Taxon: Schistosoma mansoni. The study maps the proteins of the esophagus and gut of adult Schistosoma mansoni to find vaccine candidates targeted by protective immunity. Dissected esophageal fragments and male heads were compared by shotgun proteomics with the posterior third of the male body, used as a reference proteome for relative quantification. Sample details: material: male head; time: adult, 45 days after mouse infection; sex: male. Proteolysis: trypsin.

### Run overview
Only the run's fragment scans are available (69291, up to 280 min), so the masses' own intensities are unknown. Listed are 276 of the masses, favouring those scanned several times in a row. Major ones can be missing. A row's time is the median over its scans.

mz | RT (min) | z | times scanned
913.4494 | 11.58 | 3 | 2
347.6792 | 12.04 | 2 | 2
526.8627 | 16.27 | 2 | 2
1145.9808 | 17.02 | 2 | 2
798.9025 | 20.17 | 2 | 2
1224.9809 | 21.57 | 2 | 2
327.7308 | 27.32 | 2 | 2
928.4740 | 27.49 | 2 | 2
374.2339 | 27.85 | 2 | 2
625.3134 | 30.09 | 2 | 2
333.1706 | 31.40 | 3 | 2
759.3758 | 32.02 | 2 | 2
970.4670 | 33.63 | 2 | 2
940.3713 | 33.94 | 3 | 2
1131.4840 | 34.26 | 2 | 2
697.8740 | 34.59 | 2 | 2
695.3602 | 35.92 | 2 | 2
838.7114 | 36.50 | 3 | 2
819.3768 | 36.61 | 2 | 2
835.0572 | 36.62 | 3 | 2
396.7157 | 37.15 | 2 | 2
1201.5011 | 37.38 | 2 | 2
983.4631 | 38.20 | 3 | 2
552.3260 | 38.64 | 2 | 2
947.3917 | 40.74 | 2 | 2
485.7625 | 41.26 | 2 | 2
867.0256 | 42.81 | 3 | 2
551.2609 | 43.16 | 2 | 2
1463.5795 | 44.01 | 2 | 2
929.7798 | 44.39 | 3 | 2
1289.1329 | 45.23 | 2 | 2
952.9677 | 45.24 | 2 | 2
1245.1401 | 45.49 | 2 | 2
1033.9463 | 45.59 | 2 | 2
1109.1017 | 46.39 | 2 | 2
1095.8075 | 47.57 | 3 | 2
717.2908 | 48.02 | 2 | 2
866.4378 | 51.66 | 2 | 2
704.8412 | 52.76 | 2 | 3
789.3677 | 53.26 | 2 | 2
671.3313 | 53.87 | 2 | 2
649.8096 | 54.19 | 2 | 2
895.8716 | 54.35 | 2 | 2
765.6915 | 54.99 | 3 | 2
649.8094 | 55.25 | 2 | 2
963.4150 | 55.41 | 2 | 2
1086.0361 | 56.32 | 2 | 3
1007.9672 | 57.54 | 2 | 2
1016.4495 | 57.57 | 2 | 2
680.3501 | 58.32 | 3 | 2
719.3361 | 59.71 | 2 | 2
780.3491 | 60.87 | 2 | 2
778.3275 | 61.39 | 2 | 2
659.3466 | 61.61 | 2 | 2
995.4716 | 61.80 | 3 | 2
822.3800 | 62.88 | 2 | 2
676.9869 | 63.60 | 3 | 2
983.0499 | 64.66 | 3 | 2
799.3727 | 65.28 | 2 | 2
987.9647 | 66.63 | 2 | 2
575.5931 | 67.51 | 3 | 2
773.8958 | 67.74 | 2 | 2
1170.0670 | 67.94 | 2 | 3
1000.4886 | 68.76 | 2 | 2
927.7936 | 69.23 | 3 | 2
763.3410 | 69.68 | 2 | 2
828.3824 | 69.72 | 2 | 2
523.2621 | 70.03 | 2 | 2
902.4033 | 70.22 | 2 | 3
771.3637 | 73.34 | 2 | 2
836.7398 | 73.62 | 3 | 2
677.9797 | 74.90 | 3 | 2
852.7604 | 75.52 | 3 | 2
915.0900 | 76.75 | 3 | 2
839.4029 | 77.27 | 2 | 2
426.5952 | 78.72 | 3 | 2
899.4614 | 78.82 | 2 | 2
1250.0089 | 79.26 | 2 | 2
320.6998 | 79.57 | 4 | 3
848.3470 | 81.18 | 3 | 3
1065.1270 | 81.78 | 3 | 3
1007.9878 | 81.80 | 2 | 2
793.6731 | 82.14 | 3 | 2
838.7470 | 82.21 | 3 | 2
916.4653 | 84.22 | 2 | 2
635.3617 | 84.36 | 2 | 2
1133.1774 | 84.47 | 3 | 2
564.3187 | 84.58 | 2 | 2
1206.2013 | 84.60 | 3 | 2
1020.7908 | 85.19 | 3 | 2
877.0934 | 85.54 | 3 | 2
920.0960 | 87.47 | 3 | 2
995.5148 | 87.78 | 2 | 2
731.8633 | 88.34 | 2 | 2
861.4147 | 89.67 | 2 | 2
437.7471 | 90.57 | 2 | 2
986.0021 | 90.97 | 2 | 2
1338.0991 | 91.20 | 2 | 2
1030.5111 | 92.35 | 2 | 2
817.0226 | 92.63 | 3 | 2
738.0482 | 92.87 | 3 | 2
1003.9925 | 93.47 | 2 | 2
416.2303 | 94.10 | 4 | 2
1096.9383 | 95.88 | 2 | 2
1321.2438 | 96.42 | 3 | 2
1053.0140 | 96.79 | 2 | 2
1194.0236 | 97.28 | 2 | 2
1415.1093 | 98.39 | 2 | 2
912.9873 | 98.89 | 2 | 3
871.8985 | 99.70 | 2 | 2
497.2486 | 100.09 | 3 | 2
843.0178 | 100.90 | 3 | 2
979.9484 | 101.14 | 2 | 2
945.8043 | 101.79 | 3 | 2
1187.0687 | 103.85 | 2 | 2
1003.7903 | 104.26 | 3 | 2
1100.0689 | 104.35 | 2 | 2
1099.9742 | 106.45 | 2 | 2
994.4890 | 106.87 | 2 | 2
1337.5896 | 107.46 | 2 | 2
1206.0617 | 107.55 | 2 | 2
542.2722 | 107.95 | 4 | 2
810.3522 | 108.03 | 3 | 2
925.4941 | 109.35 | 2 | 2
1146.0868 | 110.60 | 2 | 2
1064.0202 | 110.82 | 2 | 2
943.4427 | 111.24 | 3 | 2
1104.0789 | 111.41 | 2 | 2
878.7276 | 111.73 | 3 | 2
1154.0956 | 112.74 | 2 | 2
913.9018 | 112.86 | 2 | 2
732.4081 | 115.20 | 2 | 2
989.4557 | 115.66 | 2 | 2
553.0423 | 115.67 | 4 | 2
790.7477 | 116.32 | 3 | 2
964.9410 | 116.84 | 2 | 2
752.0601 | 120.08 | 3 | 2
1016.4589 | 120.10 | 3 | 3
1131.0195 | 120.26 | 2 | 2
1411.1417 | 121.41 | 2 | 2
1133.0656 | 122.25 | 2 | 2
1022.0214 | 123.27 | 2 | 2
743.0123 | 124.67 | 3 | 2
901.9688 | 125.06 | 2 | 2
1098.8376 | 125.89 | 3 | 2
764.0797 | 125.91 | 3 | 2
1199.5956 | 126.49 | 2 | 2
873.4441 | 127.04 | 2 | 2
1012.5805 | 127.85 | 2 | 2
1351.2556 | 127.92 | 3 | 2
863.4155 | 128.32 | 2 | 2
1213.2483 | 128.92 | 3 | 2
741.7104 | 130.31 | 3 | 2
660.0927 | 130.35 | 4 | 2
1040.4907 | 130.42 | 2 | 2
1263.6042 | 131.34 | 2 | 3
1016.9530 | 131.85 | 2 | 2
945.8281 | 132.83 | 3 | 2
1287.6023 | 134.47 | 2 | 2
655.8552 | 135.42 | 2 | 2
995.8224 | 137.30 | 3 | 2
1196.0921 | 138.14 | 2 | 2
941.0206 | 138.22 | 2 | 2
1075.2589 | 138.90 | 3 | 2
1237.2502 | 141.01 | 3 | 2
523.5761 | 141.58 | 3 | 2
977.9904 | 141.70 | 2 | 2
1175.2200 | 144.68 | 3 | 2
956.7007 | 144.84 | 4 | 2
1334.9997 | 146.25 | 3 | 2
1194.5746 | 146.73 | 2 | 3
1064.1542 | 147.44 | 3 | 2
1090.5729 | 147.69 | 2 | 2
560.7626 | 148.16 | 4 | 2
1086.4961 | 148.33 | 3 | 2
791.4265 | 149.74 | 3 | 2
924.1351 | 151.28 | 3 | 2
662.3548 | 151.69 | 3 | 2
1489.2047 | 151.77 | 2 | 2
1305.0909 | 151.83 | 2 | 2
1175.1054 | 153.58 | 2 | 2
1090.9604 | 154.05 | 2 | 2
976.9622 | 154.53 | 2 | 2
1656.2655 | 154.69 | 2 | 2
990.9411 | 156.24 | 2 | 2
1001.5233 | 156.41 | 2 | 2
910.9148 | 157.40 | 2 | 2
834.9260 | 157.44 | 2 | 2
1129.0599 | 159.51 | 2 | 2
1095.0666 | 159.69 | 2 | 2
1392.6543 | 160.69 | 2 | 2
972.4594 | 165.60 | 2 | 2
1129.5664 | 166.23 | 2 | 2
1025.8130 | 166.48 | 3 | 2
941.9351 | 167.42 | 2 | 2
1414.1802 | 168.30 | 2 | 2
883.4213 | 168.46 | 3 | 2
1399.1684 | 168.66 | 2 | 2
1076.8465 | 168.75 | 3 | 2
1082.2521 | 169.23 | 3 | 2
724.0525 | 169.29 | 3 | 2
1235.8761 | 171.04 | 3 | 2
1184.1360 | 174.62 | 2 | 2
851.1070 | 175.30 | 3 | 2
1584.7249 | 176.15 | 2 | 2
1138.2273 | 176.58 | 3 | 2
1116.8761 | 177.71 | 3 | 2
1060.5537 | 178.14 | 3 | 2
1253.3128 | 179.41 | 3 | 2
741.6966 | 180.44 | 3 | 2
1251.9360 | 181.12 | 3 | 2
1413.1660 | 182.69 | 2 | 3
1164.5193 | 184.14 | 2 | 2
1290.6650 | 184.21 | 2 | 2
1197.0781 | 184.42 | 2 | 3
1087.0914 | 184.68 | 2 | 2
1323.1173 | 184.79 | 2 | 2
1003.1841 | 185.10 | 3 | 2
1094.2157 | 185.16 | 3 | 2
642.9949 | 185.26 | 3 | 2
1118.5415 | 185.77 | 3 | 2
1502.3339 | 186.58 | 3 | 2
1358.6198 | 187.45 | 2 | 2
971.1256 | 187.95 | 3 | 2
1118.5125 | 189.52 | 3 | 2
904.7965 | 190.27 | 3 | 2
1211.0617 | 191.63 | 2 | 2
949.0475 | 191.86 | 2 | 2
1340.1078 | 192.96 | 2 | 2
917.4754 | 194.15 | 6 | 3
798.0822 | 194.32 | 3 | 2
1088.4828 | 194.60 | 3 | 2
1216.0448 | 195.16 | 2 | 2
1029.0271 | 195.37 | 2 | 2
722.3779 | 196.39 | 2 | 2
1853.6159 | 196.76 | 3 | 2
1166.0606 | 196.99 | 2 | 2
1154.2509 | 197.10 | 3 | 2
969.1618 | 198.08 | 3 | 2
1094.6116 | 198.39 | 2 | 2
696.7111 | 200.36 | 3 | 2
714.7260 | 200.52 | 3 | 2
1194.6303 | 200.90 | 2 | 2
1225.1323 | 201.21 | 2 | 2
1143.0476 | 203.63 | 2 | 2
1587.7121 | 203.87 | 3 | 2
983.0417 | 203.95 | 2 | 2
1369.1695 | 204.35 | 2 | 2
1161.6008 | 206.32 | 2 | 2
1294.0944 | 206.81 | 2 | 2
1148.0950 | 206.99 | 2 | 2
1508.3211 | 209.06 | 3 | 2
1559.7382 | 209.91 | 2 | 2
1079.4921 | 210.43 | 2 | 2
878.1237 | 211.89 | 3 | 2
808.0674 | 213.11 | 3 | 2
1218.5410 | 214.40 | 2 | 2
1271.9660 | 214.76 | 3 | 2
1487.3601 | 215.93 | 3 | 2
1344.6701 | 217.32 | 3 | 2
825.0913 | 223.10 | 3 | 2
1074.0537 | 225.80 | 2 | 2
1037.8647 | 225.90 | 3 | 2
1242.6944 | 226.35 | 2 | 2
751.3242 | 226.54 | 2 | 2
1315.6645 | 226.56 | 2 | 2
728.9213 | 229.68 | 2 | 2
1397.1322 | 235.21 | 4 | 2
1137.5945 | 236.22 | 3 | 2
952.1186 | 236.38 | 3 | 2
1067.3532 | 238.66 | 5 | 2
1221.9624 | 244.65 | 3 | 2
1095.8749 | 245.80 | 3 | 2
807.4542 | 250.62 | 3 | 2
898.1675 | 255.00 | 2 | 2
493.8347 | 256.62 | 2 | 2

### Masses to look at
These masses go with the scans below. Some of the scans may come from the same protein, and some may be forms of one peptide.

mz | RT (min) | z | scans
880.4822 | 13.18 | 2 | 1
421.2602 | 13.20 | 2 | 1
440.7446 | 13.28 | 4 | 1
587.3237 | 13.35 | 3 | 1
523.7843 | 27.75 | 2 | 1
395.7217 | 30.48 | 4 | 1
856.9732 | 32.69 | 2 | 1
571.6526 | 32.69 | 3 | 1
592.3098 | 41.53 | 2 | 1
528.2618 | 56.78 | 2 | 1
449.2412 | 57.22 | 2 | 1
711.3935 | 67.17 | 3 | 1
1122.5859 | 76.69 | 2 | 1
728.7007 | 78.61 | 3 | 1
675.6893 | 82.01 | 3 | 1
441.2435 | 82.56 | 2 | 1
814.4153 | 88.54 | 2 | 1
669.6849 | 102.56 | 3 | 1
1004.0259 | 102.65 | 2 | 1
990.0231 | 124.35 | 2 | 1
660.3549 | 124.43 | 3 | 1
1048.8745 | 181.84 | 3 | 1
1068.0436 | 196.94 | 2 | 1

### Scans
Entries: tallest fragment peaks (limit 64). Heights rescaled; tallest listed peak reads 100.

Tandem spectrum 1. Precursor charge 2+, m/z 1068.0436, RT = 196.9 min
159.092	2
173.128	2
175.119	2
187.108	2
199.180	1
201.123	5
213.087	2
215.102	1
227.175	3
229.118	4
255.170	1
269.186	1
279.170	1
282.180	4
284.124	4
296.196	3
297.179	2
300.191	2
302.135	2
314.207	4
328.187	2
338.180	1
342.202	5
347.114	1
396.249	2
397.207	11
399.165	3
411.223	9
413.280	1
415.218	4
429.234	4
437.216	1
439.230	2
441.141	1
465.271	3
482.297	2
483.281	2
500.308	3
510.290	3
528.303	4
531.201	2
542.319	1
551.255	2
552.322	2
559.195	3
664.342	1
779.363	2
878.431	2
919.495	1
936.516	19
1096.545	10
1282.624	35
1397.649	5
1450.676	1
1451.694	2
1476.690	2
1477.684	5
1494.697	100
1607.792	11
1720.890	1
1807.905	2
Leading candidate: LDVSLLPDWC[+57.0215]PSSILTYR
Confidence: firm
Source protein: Erythrocyte membrane protein, putative (A0A5K4F7L8)
Peak annotations: {"175.12": "y1+", "338.18": "y2+", "439.23": "y3+", "936.52": "y8+", "1096.55": "y9+", "1282.62": "y10+", "1397.65": "y11+", "1494.70": "y12+", "1607.79": "y13+", "1807.91": "y15+", "229.12": "b2+", "328.19": "b3+", "415.22": "b4+", "528.30": "b5+", "919.50": "y8-NH3+", "1476.69": "y12-H2O+", "1477.68": "y12-NH3+", "397.21": "b4-H2O+", "510.29": "b5-H2O+", "201.12": "a2+", "300.19": "a3+", "500.31": "a5+", "187.11": "VS internal", "199.18": "LL-CO internal", "213.09": "PD internal", "215.10": "DV internal", "227.18": "LL internal", "284.12": "DVS-H2O internal", "296.20": "SLL-H2O internal", "302.14": "DVS internal", "314.21": "SLL internal", "347.11": "WC[+57.0215] internal", "399.17": "PDW internal", "531.20": "WC[+57.0215]PS internal", "559.20": "PDWC[+57.0215] internal", "159.09": "imm. W"}

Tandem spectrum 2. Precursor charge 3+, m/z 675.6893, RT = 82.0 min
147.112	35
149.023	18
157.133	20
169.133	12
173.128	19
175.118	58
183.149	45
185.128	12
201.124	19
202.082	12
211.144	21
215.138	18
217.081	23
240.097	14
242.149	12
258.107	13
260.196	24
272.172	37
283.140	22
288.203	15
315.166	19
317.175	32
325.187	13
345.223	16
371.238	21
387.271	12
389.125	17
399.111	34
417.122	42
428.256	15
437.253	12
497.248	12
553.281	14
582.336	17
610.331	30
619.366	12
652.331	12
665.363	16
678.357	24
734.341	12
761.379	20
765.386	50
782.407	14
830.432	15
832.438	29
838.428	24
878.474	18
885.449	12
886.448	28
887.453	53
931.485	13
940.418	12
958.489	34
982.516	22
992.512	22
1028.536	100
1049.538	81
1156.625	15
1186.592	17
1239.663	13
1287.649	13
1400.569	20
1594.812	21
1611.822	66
Leading candidate: LN[+0.9840]GKPLNTHGNLSGFEGLR
Confidence: good
Source protein: Erythrocyte membrane protein, putative (A0A5K4F7L8)
Peak annotations: {"175.12": "y1+", "288.20": "y2+", "345.22": "y3+", "678.36": "y6+", "765.39": "y7+", "878.47": "y8+", "992.51": "y9+", "1049.54": "y10+", "1186.59": "y11+", "1287.65": "y12+", "1611.82": "y15+", "1594.81": "y15-NH3+", "201.12": "a2+", "315.17": "NLS internal", "325.19": "PLN internal"}

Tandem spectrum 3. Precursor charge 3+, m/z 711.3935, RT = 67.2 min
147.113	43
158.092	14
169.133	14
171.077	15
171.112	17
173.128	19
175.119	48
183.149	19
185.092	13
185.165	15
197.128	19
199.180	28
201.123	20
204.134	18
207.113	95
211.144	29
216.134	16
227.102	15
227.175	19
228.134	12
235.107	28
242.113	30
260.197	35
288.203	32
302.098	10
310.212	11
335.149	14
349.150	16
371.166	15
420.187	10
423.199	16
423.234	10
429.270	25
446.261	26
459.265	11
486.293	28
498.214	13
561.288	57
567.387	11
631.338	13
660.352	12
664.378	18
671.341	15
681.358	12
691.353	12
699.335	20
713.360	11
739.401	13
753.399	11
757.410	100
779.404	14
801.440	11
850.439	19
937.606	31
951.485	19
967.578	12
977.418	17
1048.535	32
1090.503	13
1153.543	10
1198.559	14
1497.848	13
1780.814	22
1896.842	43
Leading candidate: SFNASKPLVTTTKPVN[+0.9840]GELK
Confidence: firm
Source protein: Erythrocyte membrane protein, putative (A0A5K4F7L8)
Peak annotations: {"147.11": "y1+", "260.20": "y2+", "446.26": "y4+", "561.29": "y5+", "660.35": "y6+", "757.41": "y7+", "1497.85": "y14+", "235.11": "b2+", "349.15": "b3+", "420.19": "b4+", "423.23": "b8++", "739.40": "y7-H2O+", "207.11": "a2+", "302.10": "N[+0.9840]GE internal", "310.21": "PLV internal"}

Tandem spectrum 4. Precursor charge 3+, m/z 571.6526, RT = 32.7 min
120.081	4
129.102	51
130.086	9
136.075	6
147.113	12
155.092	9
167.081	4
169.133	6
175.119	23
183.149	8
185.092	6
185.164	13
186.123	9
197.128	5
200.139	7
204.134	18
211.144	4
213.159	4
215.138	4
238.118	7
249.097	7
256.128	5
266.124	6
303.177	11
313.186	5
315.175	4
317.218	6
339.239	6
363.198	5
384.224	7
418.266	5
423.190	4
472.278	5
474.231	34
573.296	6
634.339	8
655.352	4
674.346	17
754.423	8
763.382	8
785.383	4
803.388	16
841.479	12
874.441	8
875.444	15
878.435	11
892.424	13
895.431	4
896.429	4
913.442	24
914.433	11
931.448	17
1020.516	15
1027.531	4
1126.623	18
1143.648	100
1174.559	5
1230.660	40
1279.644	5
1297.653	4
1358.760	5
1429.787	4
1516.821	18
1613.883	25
Leading candidate: VPSAKPIKEESETIGK
Confidence: firm
Source protein: Erythrocyte membrane protein, putative (A0A5K4F7L8)
Peak annotations: {"147.11": "y1+", "204.13": "y2+", "317.22": "y3+", "418.27": "y4+", "634.34": "y6+", "763.38": "y7+", "892.42": "y8+", "1020.52": "y9+", "1230.66": "y11+", "1358.76": "y12+", "1429.79": "y13+", "1516.82": "y14+", "1613.88": "y15+", "197.13": "b2+", "129.10": "y1-H2O+", "130.09": "y1-NH3+", "186.12": "y2-H2O+", "169.13": "a2+", "238.12": "PSA-H2O internal", "256.13": "PSA internal", "339.24": "KPI internal", "384.22": "PSAK internal"}
Probable co-eluting peptide: LVQETVPSDR (2+), giving y1+ 175.12, b2+ 213.16, y4+ 474.23, y5+ 573.30, y6+ 674.35, y7+ 803.39, y8+ 931.45

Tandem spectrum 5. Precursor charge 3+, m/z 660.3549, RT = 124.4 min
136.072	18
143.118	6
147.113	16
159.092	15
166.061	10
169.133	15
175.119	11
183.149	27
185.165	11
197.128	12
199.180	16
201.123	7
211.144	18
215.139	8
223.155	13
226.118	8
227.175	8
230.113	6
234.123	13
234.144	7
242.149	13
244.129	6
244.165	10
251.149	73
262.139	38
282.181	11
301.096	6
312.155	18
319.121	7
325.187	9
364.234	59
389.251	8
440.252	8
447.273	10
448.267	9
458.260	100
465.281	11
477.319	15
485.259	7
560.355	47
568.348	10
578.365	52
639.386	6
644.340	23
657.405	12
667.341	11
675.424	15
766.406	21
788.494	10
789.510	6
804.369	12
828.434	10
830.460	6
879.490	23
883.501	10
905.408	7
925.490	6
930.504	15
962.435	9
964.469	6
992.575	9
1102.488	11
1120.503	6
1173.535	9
Leading candidate: LHIITPIAGTGTC[+57.0215]WPVDK
Confidence: firm
Source protein: Erythrocyte membrane protein, putative (A0A5K4F7L8)
Peak annotations: {"147.11": "y1+", "262.14": "y2+", "458.26": "y4+", "644.34": "y5+", "804.37": "y6+", "905.41": "y7+", "962.44": "y8+", "1120.50": "y10+", "251.15": "b2+", "364.23": "b3+", "477.32": "b4+", "578.37": "b5+", "675.42": "b6+", "788.49": "b7+", "244.13": "y2-H2O+", "440.25": "y4-H2O+", "1102.49": "y10-H2O+", "1173.54": "y11-H2O+", "560.36": "b5-H2O+", "657.41": "b6-H2O+", "223.16": "a2+", "169.13": "PV-CO internal", "183.15": "PI-CO internal", "197.13": "PV internal", "199.18": "II-CO internal", "211.14": "PI internal", "215.14": "IT internal", "227.18": "II internal", "230.11": "AGT internal", "242.15": "IAG internal", "282.18": "PIA internal", "312.16": "PVD internal", "465.28": "HIIT internal", "159.09": "imm. W"}

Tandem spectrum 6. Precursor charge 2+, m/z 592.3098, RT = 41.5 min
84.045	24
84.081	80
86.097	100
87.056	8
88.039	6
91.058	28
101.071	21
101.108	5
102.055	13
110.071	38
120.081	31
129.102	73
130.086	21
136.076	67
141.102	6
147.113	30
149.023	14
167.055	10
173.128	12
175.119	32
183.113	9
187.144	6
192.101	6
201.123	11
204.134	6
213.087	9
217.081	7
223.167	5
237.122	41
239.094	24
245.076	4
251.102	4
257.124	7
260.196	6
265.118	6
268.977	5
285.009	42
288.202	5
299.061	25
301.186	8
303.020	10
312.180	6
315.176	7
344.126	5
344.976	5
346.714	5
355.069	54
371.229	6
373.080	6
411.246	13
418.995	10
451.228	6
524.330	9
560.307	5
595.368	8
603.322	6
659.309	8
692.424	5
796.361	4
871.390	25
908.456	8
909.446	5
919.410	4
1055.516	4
Leading candidate: KFSNFGDQIK
Confidence: firm
Source protein: Erythrocyte membrane protein, putative (A0A5K4F7L8)
Peak annotations: {"147.11": "y1+", "260.20": "y2+", "560.31": "y5+", "908.46": "y8+", "1055.52": "y9+", "796.36": "b7+", "129.10": "y1-H2O+", "130.09": "y1-NH3+", "371.23": "y3-NH3+", "101.11": "a1+", "84.05": "imm. Q-NH3", "84.08": "imm. K-NH3", "86.10": "imm. L/I", "87.06": "imm. N", "88.04": "imm. D", "101.07": "imm. Q", "120.08": "imm. F"}

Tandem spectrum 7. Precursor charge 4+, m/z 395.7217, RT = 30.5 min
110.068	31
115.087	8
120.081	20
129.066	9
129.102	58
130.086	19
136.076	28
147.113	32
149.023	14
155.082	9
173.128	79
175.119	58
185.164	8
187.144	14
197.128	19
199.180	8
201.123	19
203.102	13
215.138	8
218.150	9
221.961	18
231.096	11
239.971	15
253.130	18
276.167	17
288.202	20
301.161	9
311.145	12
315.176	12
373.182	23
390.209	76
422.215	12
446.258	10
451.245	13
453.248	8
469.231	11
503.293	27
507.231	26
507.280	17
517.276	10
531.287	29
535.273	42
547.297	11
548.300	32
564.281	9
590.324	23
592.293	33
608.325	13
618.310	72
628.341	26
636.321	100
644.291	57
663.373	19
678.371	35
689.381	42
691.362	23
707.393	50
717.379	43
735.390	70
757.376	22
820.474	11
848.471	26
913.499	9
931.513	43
Leading candidate: SGRPHTVLTQINTR
Confidence: firm
Source protein: Erythrocyte membrane protein, putative (A0A5K4F7L8)
Peak annotations: {"175.12": "y1+", "276.17": "y2+", "390.21": "y3+", "503.29": "y4+", "301.16": "b3+", "535.27": "b5+", "636.32": "b6+", "735.39": "b7+", "848.47": "b8+", "373.18": "y3-NH3+", "618.31": "b6-H2O+", "717.38": "b7-H2O+", "931.51": "b9-H2O+", "507.28": "a5+", "608.33": "a6+", "707.39": "a7+", "820.47": "a8+"}

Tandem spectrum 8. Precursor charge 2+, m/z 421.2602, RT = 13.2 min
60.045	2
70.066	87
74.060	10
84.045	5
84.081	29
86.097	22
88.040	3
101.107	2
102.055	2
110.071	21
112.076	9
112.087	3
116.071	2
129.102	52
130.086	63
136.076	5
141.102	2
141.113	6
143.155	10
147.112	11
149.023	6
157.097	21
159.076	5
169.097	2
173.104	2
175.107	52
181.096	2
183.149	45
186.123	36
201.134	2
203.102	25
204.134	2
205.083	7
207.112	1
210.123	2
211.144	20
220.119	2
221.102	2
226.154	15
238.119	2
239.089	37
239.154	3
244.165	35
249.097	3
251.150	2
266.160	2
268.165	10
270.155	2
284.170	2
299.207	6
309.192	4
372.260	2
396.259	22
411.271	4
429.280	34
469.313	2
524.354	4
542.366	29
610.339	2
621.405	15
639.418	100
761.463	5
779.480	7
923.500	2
Leading candidate: TTPLGKPK
Confidence: firm
Source protein: Erythrocyte membrane protein, putative (A0A5K4F7L8)
Peak annotations: {"147.11": "y1+", "244.17": "y2+", "372.26": "y3+", "429.28": "y4+", "542.37": "y5+", "639.42": "y6+", "203.10": "b2+", "129.10": "y1-H2O+", "130.09": "y1-NH3+", "226.15": "y2-H2O+", "411.27": "y4-H2O+", "74.06": "a1+", "175.11": "a2+", "183.15": "PL-CO internal", "186.12": "GK internal", "211.14": "PL internal", "268.17": "PLG internal", "299.21": "LGK internal", "396.26": "PLGK internal", "70.07": "imm. P", "84.08": "imm. K-NH3", "86.10": "imm. L/I", "101.11": "imm. K"}

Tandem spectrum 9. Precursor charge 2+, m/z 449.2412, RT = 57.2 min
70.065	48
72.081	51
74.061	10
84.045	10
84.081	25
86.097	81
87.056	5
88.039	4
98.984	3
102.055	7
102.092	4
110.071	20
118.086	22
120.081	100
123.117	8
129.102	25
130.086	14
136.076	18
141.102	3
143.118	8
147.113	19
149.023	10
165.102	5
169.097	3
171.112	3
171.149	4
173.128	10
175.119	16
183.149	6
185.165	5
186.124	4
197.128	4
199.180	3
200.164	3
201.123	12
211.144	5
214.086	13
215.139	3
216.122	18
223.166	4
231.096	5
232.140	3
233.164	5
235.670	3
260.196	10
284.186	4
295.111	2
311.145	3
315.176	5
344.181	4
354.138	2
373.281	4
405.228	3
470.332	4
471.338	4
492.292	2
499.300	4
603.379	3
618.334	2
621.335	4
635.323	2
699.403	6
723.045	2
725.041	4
Leading candidate: FM[+15.9949]TELLK
Confidence: firm
Source protein: Erythrocyte membrane protein, putative (A0A5K4F7L8)
Peak annotations: {"147.11": "y1+", "260.20": "y2+", "373.28": "y3+", "295.11": "b2+", "129.10": "y1-H2O+", "130.09": "y1-NH3+", "344.18": "TEL internal", "74.06": "imm. T", "84.05": "imm. E-H2O", "84.08": "imm. K-NH3", "86.10": "imm. L/I", "102.06": "imm. E", "120.08": "imm. F"}

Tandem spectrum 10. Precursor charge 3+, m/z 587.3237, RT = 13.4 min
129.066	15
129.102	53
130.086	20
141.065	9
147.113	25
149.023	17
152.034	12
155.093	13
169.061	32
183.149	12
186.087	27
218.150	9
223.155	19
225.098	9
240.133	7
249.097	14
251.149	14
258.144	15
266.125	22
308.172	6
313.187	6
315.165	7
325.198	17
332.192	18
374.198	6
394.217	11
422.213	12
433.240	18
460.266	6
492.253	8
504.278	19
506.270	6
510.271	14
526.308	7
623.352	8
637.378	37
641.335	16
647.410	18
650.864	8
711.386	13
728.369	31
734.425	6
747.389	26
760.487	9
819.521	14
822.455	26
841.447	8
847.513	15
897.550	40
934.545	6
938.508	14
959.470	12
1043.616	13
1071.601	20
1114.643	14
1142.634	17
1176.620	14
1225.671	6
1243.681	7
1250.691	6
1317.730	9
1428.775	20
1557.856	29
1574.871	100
Leading candidate: GQPARPSKPISHATGQK
Confidence: firm
Source protein: Erythrocyte membrane protein, putative (A0A5K4F7L8)
Peak annotations: {"147.11": "y1+", "332.19": "y3+", "433.24": "y4+", "504.28": "y5+", "641.34": "y6+", "728.37": "y7+", "841.45": "y8+", "938.51": "y9+", "1250.69": "y12+", "1574.87": "y15+", "186.09": "b2+", "510.27": "b5+", "822.46": "b8+", "460.27": "b9++", "1428.78": "b14+", "129.10": "y1-H2O+", "130.09": "y1-NH3+", "258.14": "y2-NH3+", "315.17": "y3-NH3+", "1557.86": "y15-NH3+", "169.06": "b2-NH3+", "225.10": "SH internal", "313.19": "PSK internal", "325.20": "PAR internal", "506.27": "PISHA internal", "637.38": "PARPSK internal"}

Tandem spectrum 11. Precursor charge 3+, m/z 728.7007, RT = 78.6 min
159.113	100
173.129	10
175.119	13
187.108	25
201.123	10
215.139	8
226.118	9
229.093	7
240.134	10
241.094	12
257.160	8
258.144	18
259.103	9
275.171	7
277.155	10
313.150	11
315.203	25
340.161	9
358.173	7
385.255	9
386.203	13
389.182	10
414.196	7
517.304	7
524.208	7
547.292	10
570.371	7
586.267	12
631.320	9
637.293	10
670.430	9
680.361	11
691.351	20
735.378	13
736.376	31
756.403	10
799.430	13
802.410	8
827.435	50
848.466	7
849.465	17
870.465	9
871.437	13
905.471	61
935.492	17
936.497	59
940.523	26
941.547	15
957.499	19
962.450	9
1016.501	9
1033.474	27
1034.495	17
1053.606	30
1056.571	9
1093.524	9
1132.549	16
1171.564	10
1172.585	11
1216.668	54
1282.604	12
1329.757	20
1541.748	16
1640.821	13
Leading candidate: SVGNSVVIEQHEPQYLEQK
Confidence: firm
Source protein: Erythrocyte membrane protein, putative (A0A5K4F7L8)
Peak annotations: {"275.17": "y2+", "517.30": "y4+", "680.36": "y5+", "905.47": "y7+", "1034.50": "y8+", "1171.56": "y9+", "1541.75": "y12+", "1640.82": "y13+", "870.47": "y14++", "187.11": "b2+", "358.17": "b4+", "257.16": "y2-H2O+", "258.14": "y2-NH3+", "386.20": "y3-H2O+", "1016.50": "y8-H2O+", "1282.60": "y10-NH3+", "226.12": "b3-H2O+", "340.16": "b4-H2O+", "631.32": "b12-H2O++", "159.11": "a2+", "241.09": "GNS-H2O internal", "259.10": "GNS internal", "389.18": "PQY internal", "524.21": "EQHE internal"}

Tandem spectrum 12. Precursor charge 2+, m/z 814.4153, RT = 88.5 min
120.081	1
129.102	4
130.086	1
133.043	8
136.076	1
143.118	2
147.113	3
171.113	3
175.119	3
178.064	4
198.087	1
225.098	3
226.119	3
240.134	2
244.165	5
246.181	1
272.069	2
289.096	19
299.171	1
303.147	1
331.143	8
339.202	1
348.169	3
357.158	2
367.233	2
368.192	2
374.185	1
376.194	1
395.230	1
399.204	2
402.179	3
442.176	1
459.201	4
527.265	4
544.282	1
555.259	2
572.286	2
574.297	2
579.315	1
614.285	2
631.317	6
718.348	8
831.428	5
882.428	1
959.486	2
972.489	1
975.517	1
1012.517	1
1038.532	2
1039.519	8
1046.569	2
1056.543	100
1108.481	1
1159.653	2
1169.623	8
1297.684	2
Leading candidate: GLC[+57.0215]QIPQLSGPTSNR
Confidence: firm
Source protein: Erythrocyte membrane protein, putative (A0A5K4F7L8)
Peak annotations: {"175.12": "y1+", "376.19": "y3+", "574.30": "y5+", "631.32": "y6+", "718.35": "y7+", "831.43": "y8+", "959.49": "y9+", "1056.54": "y10+", "1169.62": "y11+", "1297.68": "y12+", "171.11": "b2+", "331.14": "b3+", "459.20": "b4+", "572.29": "b5+", "614.29": "y6-NH3+", "1038.53": "y10-H2O+", "1039.52": "y10-NH3+", "442.18": "b4-NH3+", "555.26": "b5-NH3+", "143.12": "a2+", "303.15": "a3+", "226.12": "PQ internal", "289.10": "C[+57.0215]Q internal", "339.20": "QIP internal", "402.18": "LC[+57.0215]Q internal", "133.04": "imm. C(cam)"}

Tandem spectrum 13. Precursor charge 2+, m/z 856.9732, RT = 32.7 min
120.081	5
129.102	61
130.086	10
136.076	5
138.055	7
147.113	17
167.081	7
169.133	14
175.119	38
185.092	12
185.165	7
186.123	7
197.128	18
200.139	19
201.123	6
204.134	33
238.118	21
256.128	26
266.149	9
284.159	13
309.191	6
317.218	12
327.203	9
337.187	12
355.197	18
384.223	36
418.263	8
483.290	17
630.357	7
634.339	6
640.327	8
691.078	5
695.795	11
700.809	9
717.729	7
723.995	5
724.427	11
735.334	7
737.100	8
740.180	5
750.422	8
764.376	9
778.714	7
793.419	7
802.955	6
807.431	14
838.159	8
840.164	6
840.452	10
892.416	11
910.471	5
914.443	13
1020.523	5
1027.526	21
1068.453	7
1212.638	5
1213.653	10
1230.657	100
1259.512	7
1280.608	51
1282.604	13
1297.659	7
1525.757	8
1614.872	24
Same neutral mass as scan 4, at another charge and at about the same time. Shared peaks include scan 4's y1+, y2+, y3+, y4+, y6+, y8+, y9+ and y11+.
Leading candidate: VPSAKPIKEESETIGK
Confidence: firm
Source protein: Erythrocyte membrane protein, putative (A0A5K4F7L8)
Peak annotations: {"147.11": "y1+", "204.13": "y2+", "317.22": "y3+", "418.26": "y4+", "634.34": "y6+", "892.42": "y8+", "1020.52": "y9+", "1230.66": "y11+", "197.13": "b2+", "284.16": "b3+", "355.20": "b4+", "483.29": "b5+", "129.10": "y1-H2O+", "130.09": "y1-NH3+", "186.12": "y2-H2O+", "1212.64": "y11-H2O+", "266.15": "b3-H2O+", "337.19": "b4-H2O+", "169.13": "a2+", "327.20": "a4+", "238.12": "PSA-H2O internal", "256.13": "PSA internal", "384.22": "PSAK internal"}

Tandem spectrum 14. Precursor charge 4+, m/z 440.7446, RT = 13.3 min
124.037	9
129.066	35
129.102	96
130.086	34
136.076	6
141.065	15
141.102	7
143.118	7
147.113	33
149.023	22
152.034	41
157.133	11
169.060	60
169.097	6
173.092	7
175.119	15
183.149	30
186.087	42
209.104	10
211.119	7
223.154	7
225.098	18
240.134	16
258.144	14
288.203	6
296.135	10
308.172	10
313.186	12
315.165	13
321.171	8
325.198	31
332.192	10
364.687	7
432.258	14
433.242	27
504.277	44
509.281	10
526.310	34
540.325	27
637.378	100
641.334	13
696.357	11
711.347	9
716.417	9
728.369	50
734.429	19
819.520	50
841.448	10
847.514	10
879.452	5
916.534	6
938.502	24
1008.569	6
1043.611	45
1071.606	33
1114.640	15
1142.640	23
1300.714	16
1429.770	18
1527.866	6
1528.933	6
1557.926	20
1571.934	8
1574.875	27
Same neutral mass as scan 10, in a different charge state and at about the same time. Recurring here: that scan's y3+, y4+, y5+, y6+, y7+, y8+, y9+ and y15+.
Leading candidate: GQPARPSKPISHATGQK
Confidence: firm
Source protein: Erythrocyte membrane protein, putative (A0A5K4F7L8)
Peak annotations: {"147.11": "y1+", "332.19": "y3+", "433.24": "y4+", "504.28": "y5+", "641.33": "y6+", "321.17": "y6++", "728.37": "y7+", "364.69": "y7++", "841.45": "y8+", "938.50": "y9+", "1574.88": "y15+", "186.09": "b2+", "129.10": "y1-H2O+", "130.09": "y1-NH3+", "258.14": "y2-NH3+", "315.17": "y3-NH3+", "711.35": "y7-NH3+", "169.06": "b2-NH3+", "296.14": "SHA internal", "313.19": "PSK internal", "325.20": "PAR internal", "509.28": "PARPS internal", "637.38": "PARPSK internal"}

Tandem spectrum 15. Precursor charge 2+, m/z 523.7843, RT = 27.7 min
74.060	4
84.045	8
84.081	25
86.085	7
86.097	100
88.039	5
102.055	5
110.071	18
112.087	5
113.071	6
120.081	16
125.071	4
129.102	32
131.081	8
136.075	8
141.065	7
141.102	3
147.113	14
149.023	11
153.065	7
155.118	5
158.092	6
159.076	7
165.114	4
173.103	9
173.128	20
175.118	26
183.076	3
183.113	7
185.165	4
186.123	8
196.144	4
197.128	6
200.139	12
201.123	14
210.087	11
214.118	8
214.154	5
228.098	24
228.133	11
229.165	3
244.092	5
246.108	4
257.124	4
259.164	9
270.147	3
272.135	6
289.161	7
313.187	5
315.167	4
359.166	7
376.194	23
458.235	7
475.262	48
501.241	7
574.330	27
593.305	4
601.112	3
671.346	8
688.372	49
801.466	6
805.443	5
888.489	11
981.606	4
Leading candidate: ASSLNVVSNR
Confidence: firm
Source protein: Erythrocyte membrane protein, putative (A0A5K4F7L8)
Peak annotations: {"175.12": "y1+", "289.16": "y2+", "376.19": "y3+", "475.26": "y4+", "574.33": "y5+", "688.37": "y6+", "888.49": "y8+", "159.08": "b2+", "246.11": "b3+", "158.09": "y1-NH3+", "272.14": "y2-NH3+", "359.17": "y3-NH3+", "458.24": "y4-NH3+", "671.35": "y6-NH3+", "141.07": "b2-H2O+", "228.10": "b3-H2O+", "131.08": "a2+", "173.13": "SL-CO internal", "183.11": "SL-H2O internal", "186.12": "NV-CO internal", "200.14": "LN-CO internal", "201.12": "SL internal", "214.12": "NV internal", "228.13": "LN internal", "313.19": "NVV internal", "315.17": "SLN internal", "86.10": "imm. L/I", "112.09": "imm. R-NH3"}

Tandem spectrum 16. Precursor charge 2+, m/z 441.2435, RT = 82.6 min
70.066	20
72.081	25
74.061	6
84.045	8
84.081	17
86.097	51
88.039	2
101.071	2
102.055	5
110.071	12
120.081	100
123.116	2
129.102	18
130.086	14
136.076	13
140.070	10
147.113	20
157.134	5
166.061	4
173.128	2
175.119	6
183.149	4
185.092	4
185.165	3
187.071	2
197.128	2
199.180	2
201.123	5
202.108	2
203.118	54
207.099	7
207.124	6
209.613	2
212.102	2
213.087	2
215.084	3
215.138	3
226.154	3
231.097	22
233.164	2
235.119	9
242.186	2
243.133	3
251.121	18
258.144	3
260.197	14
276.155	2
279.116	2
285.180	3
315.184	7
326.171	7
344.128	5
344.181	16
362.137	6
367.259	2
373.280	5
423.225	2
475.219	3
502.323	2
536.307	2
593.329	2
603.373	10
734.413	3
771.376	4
Against scan 9, the neutral mass is about 16.00 Da lighter. The peaks in common include that scan's y1+, y2+ and y3+. Moved by the same mass: that scan's b2+ to 279.12.
Leading candidate: FMTELLK
Confidence: firm
Source protein: Erythrocyte membrane protein, putative (A0A5K4F7L8)
Peak annotations: {"147.11": "y1+", "260.20": "y2+", "373.28": "y3+", "502.32": "y4+", "603.37": "y5+", "734.41": "y6+", "279.12": "b2+", "129.10": "y1-H2O+", "130.09": "y1-NH3+", "242.19": "y2-H2O+", "251.12": "a2+", "326.17": "TEL-H2O internal", "344.13": "MTE-H2O internal", "344.18": "TEL internal", "362.14": "MTE internal", "475.22": "MTEL internal", "74.06": "imm. T", "84.05": "imm. E-H2O", "84.08": "imm. K-NH3", "86.10": "imm. L/I", "102.06": "imm. E", "120.08": "imm. F"}

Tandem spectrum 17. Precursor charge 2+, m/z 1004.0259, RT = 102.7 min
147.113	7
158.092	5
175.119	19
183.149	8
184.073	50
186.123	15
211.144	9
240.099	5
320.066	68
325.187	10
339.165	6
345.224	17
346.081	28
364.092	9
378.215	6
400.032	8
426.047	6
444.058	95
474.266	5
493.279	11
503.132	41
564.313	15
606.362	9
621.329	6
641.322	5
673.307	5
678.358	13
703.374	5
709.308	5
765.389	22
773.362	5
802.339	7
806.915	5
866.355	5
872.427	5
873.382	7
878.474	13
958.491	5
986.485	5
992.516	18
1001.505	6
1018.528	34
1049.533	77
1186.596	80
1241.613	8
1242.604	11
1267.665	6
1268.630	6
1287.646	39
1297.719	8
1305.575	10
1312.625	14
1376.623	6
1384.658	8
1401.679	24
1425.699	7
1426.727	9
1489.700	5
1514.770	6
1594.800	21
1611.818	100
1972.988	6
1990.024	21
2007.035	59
Against scan 2, this peptide measures about 18.01 Da lighter. The peaks in common include scan 2's y6+, y7+, y8+, y9+, y10+, y11+, y12+ and y15+.
Leading candidate: LN[-17.0265]GKPLNTHGNLSGFEGLR
Confidence: fair
Source protein: Erythrocyte membrane protein, putative (A0A5K4F7L8), if the peptide is right
Peak annotations: {"175.12": "y1+", "345.22": "y3+", "474.27": "y4+", "621.33": "y5+", "678.36": "y6+", "765.39": "y7+", "878.47": "y8+", "992.52": "y9+", "1049.53": "y10+", "1186.60": "y11+", "1287.65": "y12+", "1401.68": "y13+", "1514.77": "y14+", "1611.82": "y15+", "493.28": "b5+", "606.36": "b6+", "158.09": "y1-NH3+", "1384.66": "y13-NH3+", "1594.80": "y15-NH3+", "378.22": "b4-H2O+", "703.37": "b7-NH3+", "2007.04": "precursor+", "183.15": "PL-CO internal", "186.12": "GK internal", "211.14": "PL internal", "325.19": "PLN internal"}

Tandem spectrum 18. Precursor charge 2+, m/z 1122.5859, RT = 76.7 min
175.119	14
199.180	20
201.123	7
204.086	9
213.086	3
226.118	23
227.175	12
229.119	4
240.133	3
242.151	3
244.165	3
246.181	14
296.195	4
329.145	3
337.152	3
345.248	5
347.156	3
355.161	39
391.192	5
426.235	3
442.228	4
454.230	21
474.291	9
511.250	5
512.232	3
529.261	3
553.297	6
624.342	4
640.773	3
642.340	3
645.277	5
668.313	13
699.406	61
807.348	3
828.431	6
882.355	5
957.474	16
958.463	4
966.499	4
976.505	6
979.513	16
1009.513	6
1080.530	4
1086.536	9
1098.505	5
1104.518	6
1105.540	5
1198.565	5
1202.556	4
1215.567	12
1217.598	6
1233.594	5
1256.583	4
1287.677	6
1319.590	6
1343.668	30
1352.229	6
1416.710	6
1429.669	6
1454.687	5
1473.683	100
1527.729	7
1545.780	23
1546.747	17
Leading candidate: IISTGTSLQKEEEEPQEVVK
Confidence: firm
Source protein: Erythrocyte membrane protein, putative (A0A5K4F7L8)
Peak annotations: {"246.18": "y2+", "345.25": "y3+", "474.29": "y4+", "699.41": "y6+", "828.43": "y7+", "957.47": "y8+", "1086.54": "y9+", "1215.57": "y10+", "1343.67": "y11+", "1009.51": "y18++", "227.18": "b2+", "1287.68": "b12+", "1416.71": "b13+", "1545.78": "b14+", "1198.57": "y10-NH3+", "1454.69": "y12-NH3+", "296.20": "b3-H2O+", "642.34": "b7-H2O+", "1527.73": "b14-H2O+", "199.18": "a2+", "337.15": "EPQ-H2O internal", "347.16": "STGT internal", "355.16": "EPQ internal", "454.23": "PQEV internal", "553.30": "PQEVV internal"}

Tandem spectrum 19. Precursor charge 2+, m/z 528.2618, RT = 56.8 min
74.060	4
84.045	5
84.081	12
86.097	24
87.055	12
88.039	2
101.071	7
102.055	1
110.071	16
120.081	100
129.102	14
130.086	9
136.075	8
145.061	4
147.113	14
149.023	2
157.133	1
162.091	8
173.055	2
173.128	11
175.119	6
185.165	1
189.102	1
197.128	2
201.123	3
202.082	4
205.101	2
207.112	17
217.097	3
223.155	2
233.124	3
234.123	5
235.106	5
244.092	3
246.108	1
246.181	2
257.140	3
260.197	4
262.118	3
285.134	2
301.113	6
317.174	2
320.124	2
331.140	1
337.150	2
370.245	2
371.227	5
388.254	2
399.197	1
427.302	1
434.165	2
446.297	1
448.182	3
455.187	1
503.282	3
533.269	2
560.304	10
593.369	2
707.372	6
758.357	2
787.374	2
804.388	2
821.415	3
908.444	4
Compared with scan 6, the neutral mass is about 128.10 Da lighter. Shared peaks include scan 6's y1+, y2+, y5+ and y8+.
Leading candidate: FSNFGDQIK
Confidence: firm
Source protein: Erythrocyte membrane protein, putative (A0A5K4F7L8)
Peak annotations: {"147.11": "y1+", "260.20": "y2+", "388.25": "y3+", "503.28": "y4+", "560.30": "y5+", "707.37": "y6+", "821.42": "y7+", "908.44": "y8+", "235.11": "b2+", "129.10": "y1-H2O+", "130.09": "y1-NH3+", "370.25": "y3-H2O+", "371.23": "y3-NH3+", "804.39": "y7-NH3+", "217.10": "b2-H2O+", "331.14": "b3-H2O+", "207.11": "a2+", "145.06": "GD-CO internal", "173.06": "GD internal", "202.08": "SN internal", "234.12": "NF-CO internal", "244.09": "DQ internal", "262.12": "NF internal", "301.11": "GDQ internal", "320.12": "FGD internal", "434.17": "NFGD internal", "448.18": "FGDQ internal", "84.05": "imm. Q-NH3", "84.08": "imm. K-NH3", "86.10": "imm. L/I", "87.06": "imm. N", "88.04": "imm. D", "101.07": "imm. Q", "120.08": "imm. F"}

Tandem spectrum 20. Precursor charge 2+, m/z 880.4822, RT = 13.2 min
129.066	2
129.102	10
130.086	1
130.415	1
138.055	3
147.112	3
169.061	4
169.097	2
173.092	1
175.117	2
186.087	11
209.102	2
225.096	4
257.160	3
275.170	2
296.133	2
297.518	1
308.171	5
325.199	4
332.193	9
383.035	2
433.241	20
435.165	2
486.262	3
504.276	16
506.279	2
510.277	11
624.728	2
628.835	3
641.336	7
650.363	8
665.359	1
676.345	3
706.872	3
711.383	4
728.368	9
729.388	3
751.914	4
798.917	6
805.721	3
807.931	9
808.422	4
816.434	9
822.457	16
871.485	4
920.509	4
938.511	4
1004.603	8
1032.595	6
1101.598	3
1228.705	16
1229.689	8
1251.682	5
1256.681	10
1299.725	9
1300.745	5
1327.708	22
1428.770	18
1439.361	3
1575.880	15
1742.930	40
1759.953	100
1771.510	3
The same neutral mass as scan 14, in a different charge state and at about the same time. Shared peaks include that scan's b2+, y1+, y3+, y4+, y5+, y6+, y7+ and y9+.
Leading candidate: GQPARPSKPISHATGQK
Confidence: firm
Source protein: Erythrocyte membrane protein, putative (A0A5K4F7L8)
Peak annotations: {"147.11": "y1+", "275.17": "y2+", "332.19": "y3+", "433.24": "y4+", "504.28": "y5+", "641.34": "y6+", "728.37": "y7+", "938.51": "y9+", "186.09": "b2+", "510.28": "b5+", "822.46": "b8+", "1032.60": "b10+", "1256.68": "b12+", "1327.71": "b13+", "1428.77": "b14+", "129.10": "y1-H2O+", "130.09": "y1-NH3+", "257.16": "y2-H2O+", "486.26": "y5-H2O+", "169.06": "b2-NH3+", "676.35": "b7-H2O+", "798.92": "b16-NH3++", "1004.60": "a10+", "1299.73": "a13+", "871.49": "precursor-H2O++", "1759.95": "precursor+", "296.13": "SHA internal", "325.20": "PAR internal"}

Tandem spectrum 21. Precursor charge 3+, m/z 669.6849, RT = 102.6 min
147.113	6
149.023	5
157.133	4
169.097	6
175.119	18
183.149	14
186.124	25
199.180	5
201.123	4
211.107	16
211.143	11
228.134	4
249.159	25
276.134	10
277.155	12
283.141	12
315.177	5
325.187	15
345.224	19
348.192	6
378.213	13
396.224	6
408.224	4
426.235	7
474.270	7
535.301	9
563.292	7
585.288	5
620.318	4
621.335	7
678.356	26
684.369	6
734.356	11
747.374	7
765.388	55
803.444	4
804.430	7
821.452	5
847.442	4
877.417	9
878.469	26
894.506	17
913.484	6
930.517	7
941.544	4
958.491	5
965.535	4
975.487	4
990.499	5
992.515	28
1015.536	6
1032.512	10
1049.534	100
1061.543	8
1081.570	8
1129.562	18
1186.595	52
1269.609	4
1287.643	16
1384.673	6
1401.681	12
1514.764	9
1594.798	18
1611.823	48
Relative to scan 2, this peptide measures about 18.01 Da lighter. Shared peaks include scan 2's y6+, y7+, y8+, y9+, y10+, y11+, y12+ and y15+.
Leading candidate: LN[-17.0265]GKPLNTHGNLSGFEGLR
Confidence: tentative
Source protein: Erythrocyte membrane protein, putative (A0A5K4F7L8), if the peptide is right
Peak annotations: {"175.12": "y1+", "345.22": "y3+", "474.27": "y4+", "621.34": "y5+", "678.36": "y6+", "765.39": "y7+", "878.47": "y8+", "992.52": "y9+", "1049.53": "y10+", "1186.60": "y11+", "1287.64": "y12+", "1401.68": "y13+", "1514.76": "y14+", "1611.82": "y15+", "211.11": "b2+", "396.22": "b4+", "821.45": "b8+", "1015.54": "b10+", "747.37": "y7-H2O+", "975.49": "y9-NH3+", "1032.51": "y10-NH3+", "585.29": "y11-NH3++", "1594.80": "y15-NH3+", "378.21": "b4-H2O+", "803.44": "b8-H2O+", "804.43": "b8-NH3+", "183.15": "PL-CO internal", "186.12": "GK internal", "201.12": "LS internal", "211.14": "PL internal", "228.13": "LN internal", "283.14": "N[-17.0265]GK internal", "325.19": "PLN internal", "426.24": "PLNT internal", "563.29": "PLNTH internal", "620.32": "PLNTHG internal"}

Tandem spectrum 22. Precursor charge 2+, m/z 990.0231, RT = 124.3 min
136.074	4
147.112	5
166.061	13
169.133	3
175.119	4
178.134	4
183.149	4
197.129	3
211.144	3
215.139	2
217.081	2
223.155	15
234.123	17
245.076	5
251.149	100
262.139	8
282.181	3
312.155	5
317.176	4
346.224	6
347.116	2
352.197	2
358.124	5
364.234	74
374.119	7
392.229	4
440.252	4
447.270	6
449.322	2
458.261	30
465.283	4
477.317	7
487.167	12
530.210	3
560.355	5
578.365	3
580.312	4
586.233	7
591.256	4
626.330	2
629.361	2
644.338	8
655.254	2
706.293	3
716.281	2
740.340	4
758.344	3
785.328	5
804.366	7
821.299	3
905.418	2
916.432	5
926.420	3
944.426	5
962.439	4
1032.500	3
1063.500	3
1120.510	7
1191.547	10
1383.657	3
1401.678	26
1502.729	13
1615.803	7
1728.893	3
Same neutral mass as scan 5, at another charge and at about the same time. Recurring here: that scan's y1+, y2+, y4+, y5+, y6+, y7+, y8+ and y10+.
Leading candidate: LHIITPIAGTGTC[+57.0215]WPVDK
Confidence: firm
Source protein: Erythrocyte membrane protein, putative (A0A5K4F7L8)
Peak annotations: {"147.11": "y1+", "262.14": "y2+", "458.26": "y4+", "644.34": "y5+", "804.37": "y6+", "905.42": "y7+", "962.44": "y8+", "1120.51": "y10+", "1191.55": "y11+", "1401.68": "y13+", "1502.73": "y14+", "1615.80": "y15+", "1728.89": "y16+", "251.15": "b2+", "364.23": "b3+", "477.32": "b4+", "578.37": "b5+", "440.25": "y4-H2O+", "626.33": "y5-H2O+", "944.43": "y8-H2O+", "1383.66": "y13-H2O+", "346.22": "b3-H2O+", "560.36": "b5-H2O+", "223.16": "a2+", "449.32": "a4+", "169.13": "PV-CO internal", "183.15": "PI-CO internal", "197.13": "PV internal", "211.14": "PI internal", "215.14": "IT internal", "282.18": "PIA internal", "312.16": "PVD internal", "347.12": "C[+57.0215]W internal", "465.28": "HIIT internal"}

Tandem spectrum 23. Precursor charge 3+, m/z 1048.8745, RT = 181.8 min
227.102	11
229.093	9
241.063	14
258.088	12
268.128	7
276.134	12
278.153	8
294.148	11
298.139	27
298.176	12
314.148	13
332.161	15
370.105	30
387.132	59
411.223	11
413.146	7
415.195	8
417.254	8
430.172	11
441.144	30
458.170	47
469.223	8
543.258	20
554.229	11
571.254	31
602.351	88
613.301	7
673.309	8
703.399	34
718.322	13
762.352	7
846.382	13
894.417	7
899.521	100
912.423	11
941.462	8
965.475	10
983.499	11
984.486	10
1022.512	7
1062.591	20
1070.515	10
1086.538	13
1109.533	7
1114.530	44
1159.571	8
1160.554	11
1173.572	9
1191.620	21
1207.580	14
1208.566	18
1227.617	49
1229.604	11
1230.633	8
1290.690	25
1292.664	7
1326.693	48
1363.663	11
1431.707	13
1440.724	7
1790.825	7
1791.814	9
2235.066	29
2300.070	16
Leading candidate: FGLQEALSHMIVNNNSVVEYPVTPSTLGK
Confidence: good
Source protein: Erythrocyte membrane protein, putative (A0A5K4F7L8)
Peak annotations: {"602.35": "y6+", "703.40": "y7+", "899.52": "y9+", "1062.59": "y10+", "1191.62": "y11+", "1290.69": "y12+", "983.50": "b9+", "1114.53": "b10+", "1227.62": "b11+", "1326.69": "b12+", "1440.72": "b13+", "965.48": "b9-H2O+", "1086.54": "a10+", "298.18": "PVT internal", "415.20": "NNSV internal", "469.22": "LSHM internal"}

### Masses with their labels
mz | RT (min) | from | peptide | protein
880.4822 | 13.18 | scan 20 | GQPARPSKPISHATGQK | Erythrocyte membrane protein, putative (A0A5K4F7L8)
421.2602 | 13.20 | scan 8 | TTPLGKPK | Erythrocyte membrane protein, putative (A0A5K4F7L8)
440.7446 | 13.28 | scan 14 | GQPARPSKPISHATGQK | Erythrocyte membrane protein, putative (A0A5K4F7L8)
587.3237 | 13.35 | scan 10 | GQPARPSKPISHATGQK | Erythrocyte membrane protein, putative (A0A5K4F7L8)
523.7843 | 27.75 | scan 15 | ASSLNVVSNR | Erythrocyte membrane protein, putative (A0A5K4F7L8)
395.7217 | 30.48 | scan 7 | SGRPHTVLTQINTR | Erythrocyte membrane protein, putative (A0A5K4F7L8)
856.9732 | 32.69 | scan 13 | VPSAKPIKEESETIGK | Erythrocyte membrane protein, putative (A0A5K4F7L8)
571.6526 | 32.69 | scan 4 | VPSAKPIKEESETIGK | Erythrocyte membrane protein, putative (A0A5K4F7L8)
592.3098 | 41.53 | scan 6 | KFSNFGDQIK | Erythrocyte membrane protein, putative (A0A5K4F7L8)
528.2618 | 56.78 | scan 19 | FSNFGDQIK | Erythrocyte membrane protein, putative (A0A5K4F7L8)
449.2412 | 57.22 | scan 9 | FM[+15.9949]TELLK | Erythrocyte membrane protein, putative (A0A5K4F7L8)
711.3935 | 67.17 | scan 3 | SFNASKPLVTTTKPVN[+0.9840]GELK | Erythrocyte membrane protein, putative (A0A5K4F7L8)
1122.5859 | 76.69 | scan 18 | IISTGTSLQKEEEEPQEVVK | Erythrocyte membrane protein, putative (A0A5K4F7L8)
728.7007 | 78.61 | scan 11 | SVGNSVVIEQHEPQYLEQK | Erythrocyte membrane protein, putative (A0A5K4F7L8)
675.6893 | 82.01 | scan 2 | LN[+0.9840]GKPLNTHGNLSGFEGLR | Erythrocyte membrane protein, putative (A0A5K4F7L8)
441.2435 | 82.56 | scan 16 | FMTELLK | Erythrocyte membrane protein, putative (A0A5K4F7L8)
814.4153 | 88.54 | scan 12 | GLC[+57.0215]QIPQLSGPTSNR | Erythrocyte membrane protein, putative (A0A5K4F7L8)
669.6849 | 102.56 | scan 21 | LN[-17.0265]GKPLNTHGNLSGFEGLR (uncertain) | Erythrocyte membrane protein, putative (A0A5K4F7L8), if the peptide is right
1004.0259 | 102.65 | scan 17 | LN[-17.0265]GKPLNTHGNLSGFEGLR (uncertain) | Erythrocyte membrane protein, putative (A0A5K4F7L8), if the peptide is right
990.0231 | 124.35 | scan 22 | LHIITPIAGTGTC[+57.0215]WPVDK | Erythrocyte membrane protein, putative (A0A5K4F7L8)
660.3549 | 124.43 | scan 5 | LHIITPIAGTGTC[+57.0215]WPVDK | Erythrocyte membrane protein, putative (A0A5K4F7L8)
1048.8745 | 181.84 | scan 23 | FGLQEALSHMIVNNNSVVEYPVTPSTLGK | Erythrocyte membrane protein, putative (A0A5K4F7L8)
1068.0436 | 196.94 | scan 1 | LDVSLLPDWC[+57.0215]PSSILTYR | Erythrocyte membrane protein, putative (A0A5K4F7L8)

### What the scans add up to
- Scans 1, 2, 3, 4, 5, 6, 7, 8, 9, 10, 11, 12, 13, 14, 15, 16, 18, 19, 20, 22 and 23: 16 peptides of Erythrocyte membrane protein, putative (A0A5K4F7L8). These scans cover residues 88-116, 162-203, 217-235, 317-341, 467-481, 497-513, 597-616, 627-634, 677-702, 765-784 and 917-935 of its 2266 residues. Scans 17 and 21 may belong here too.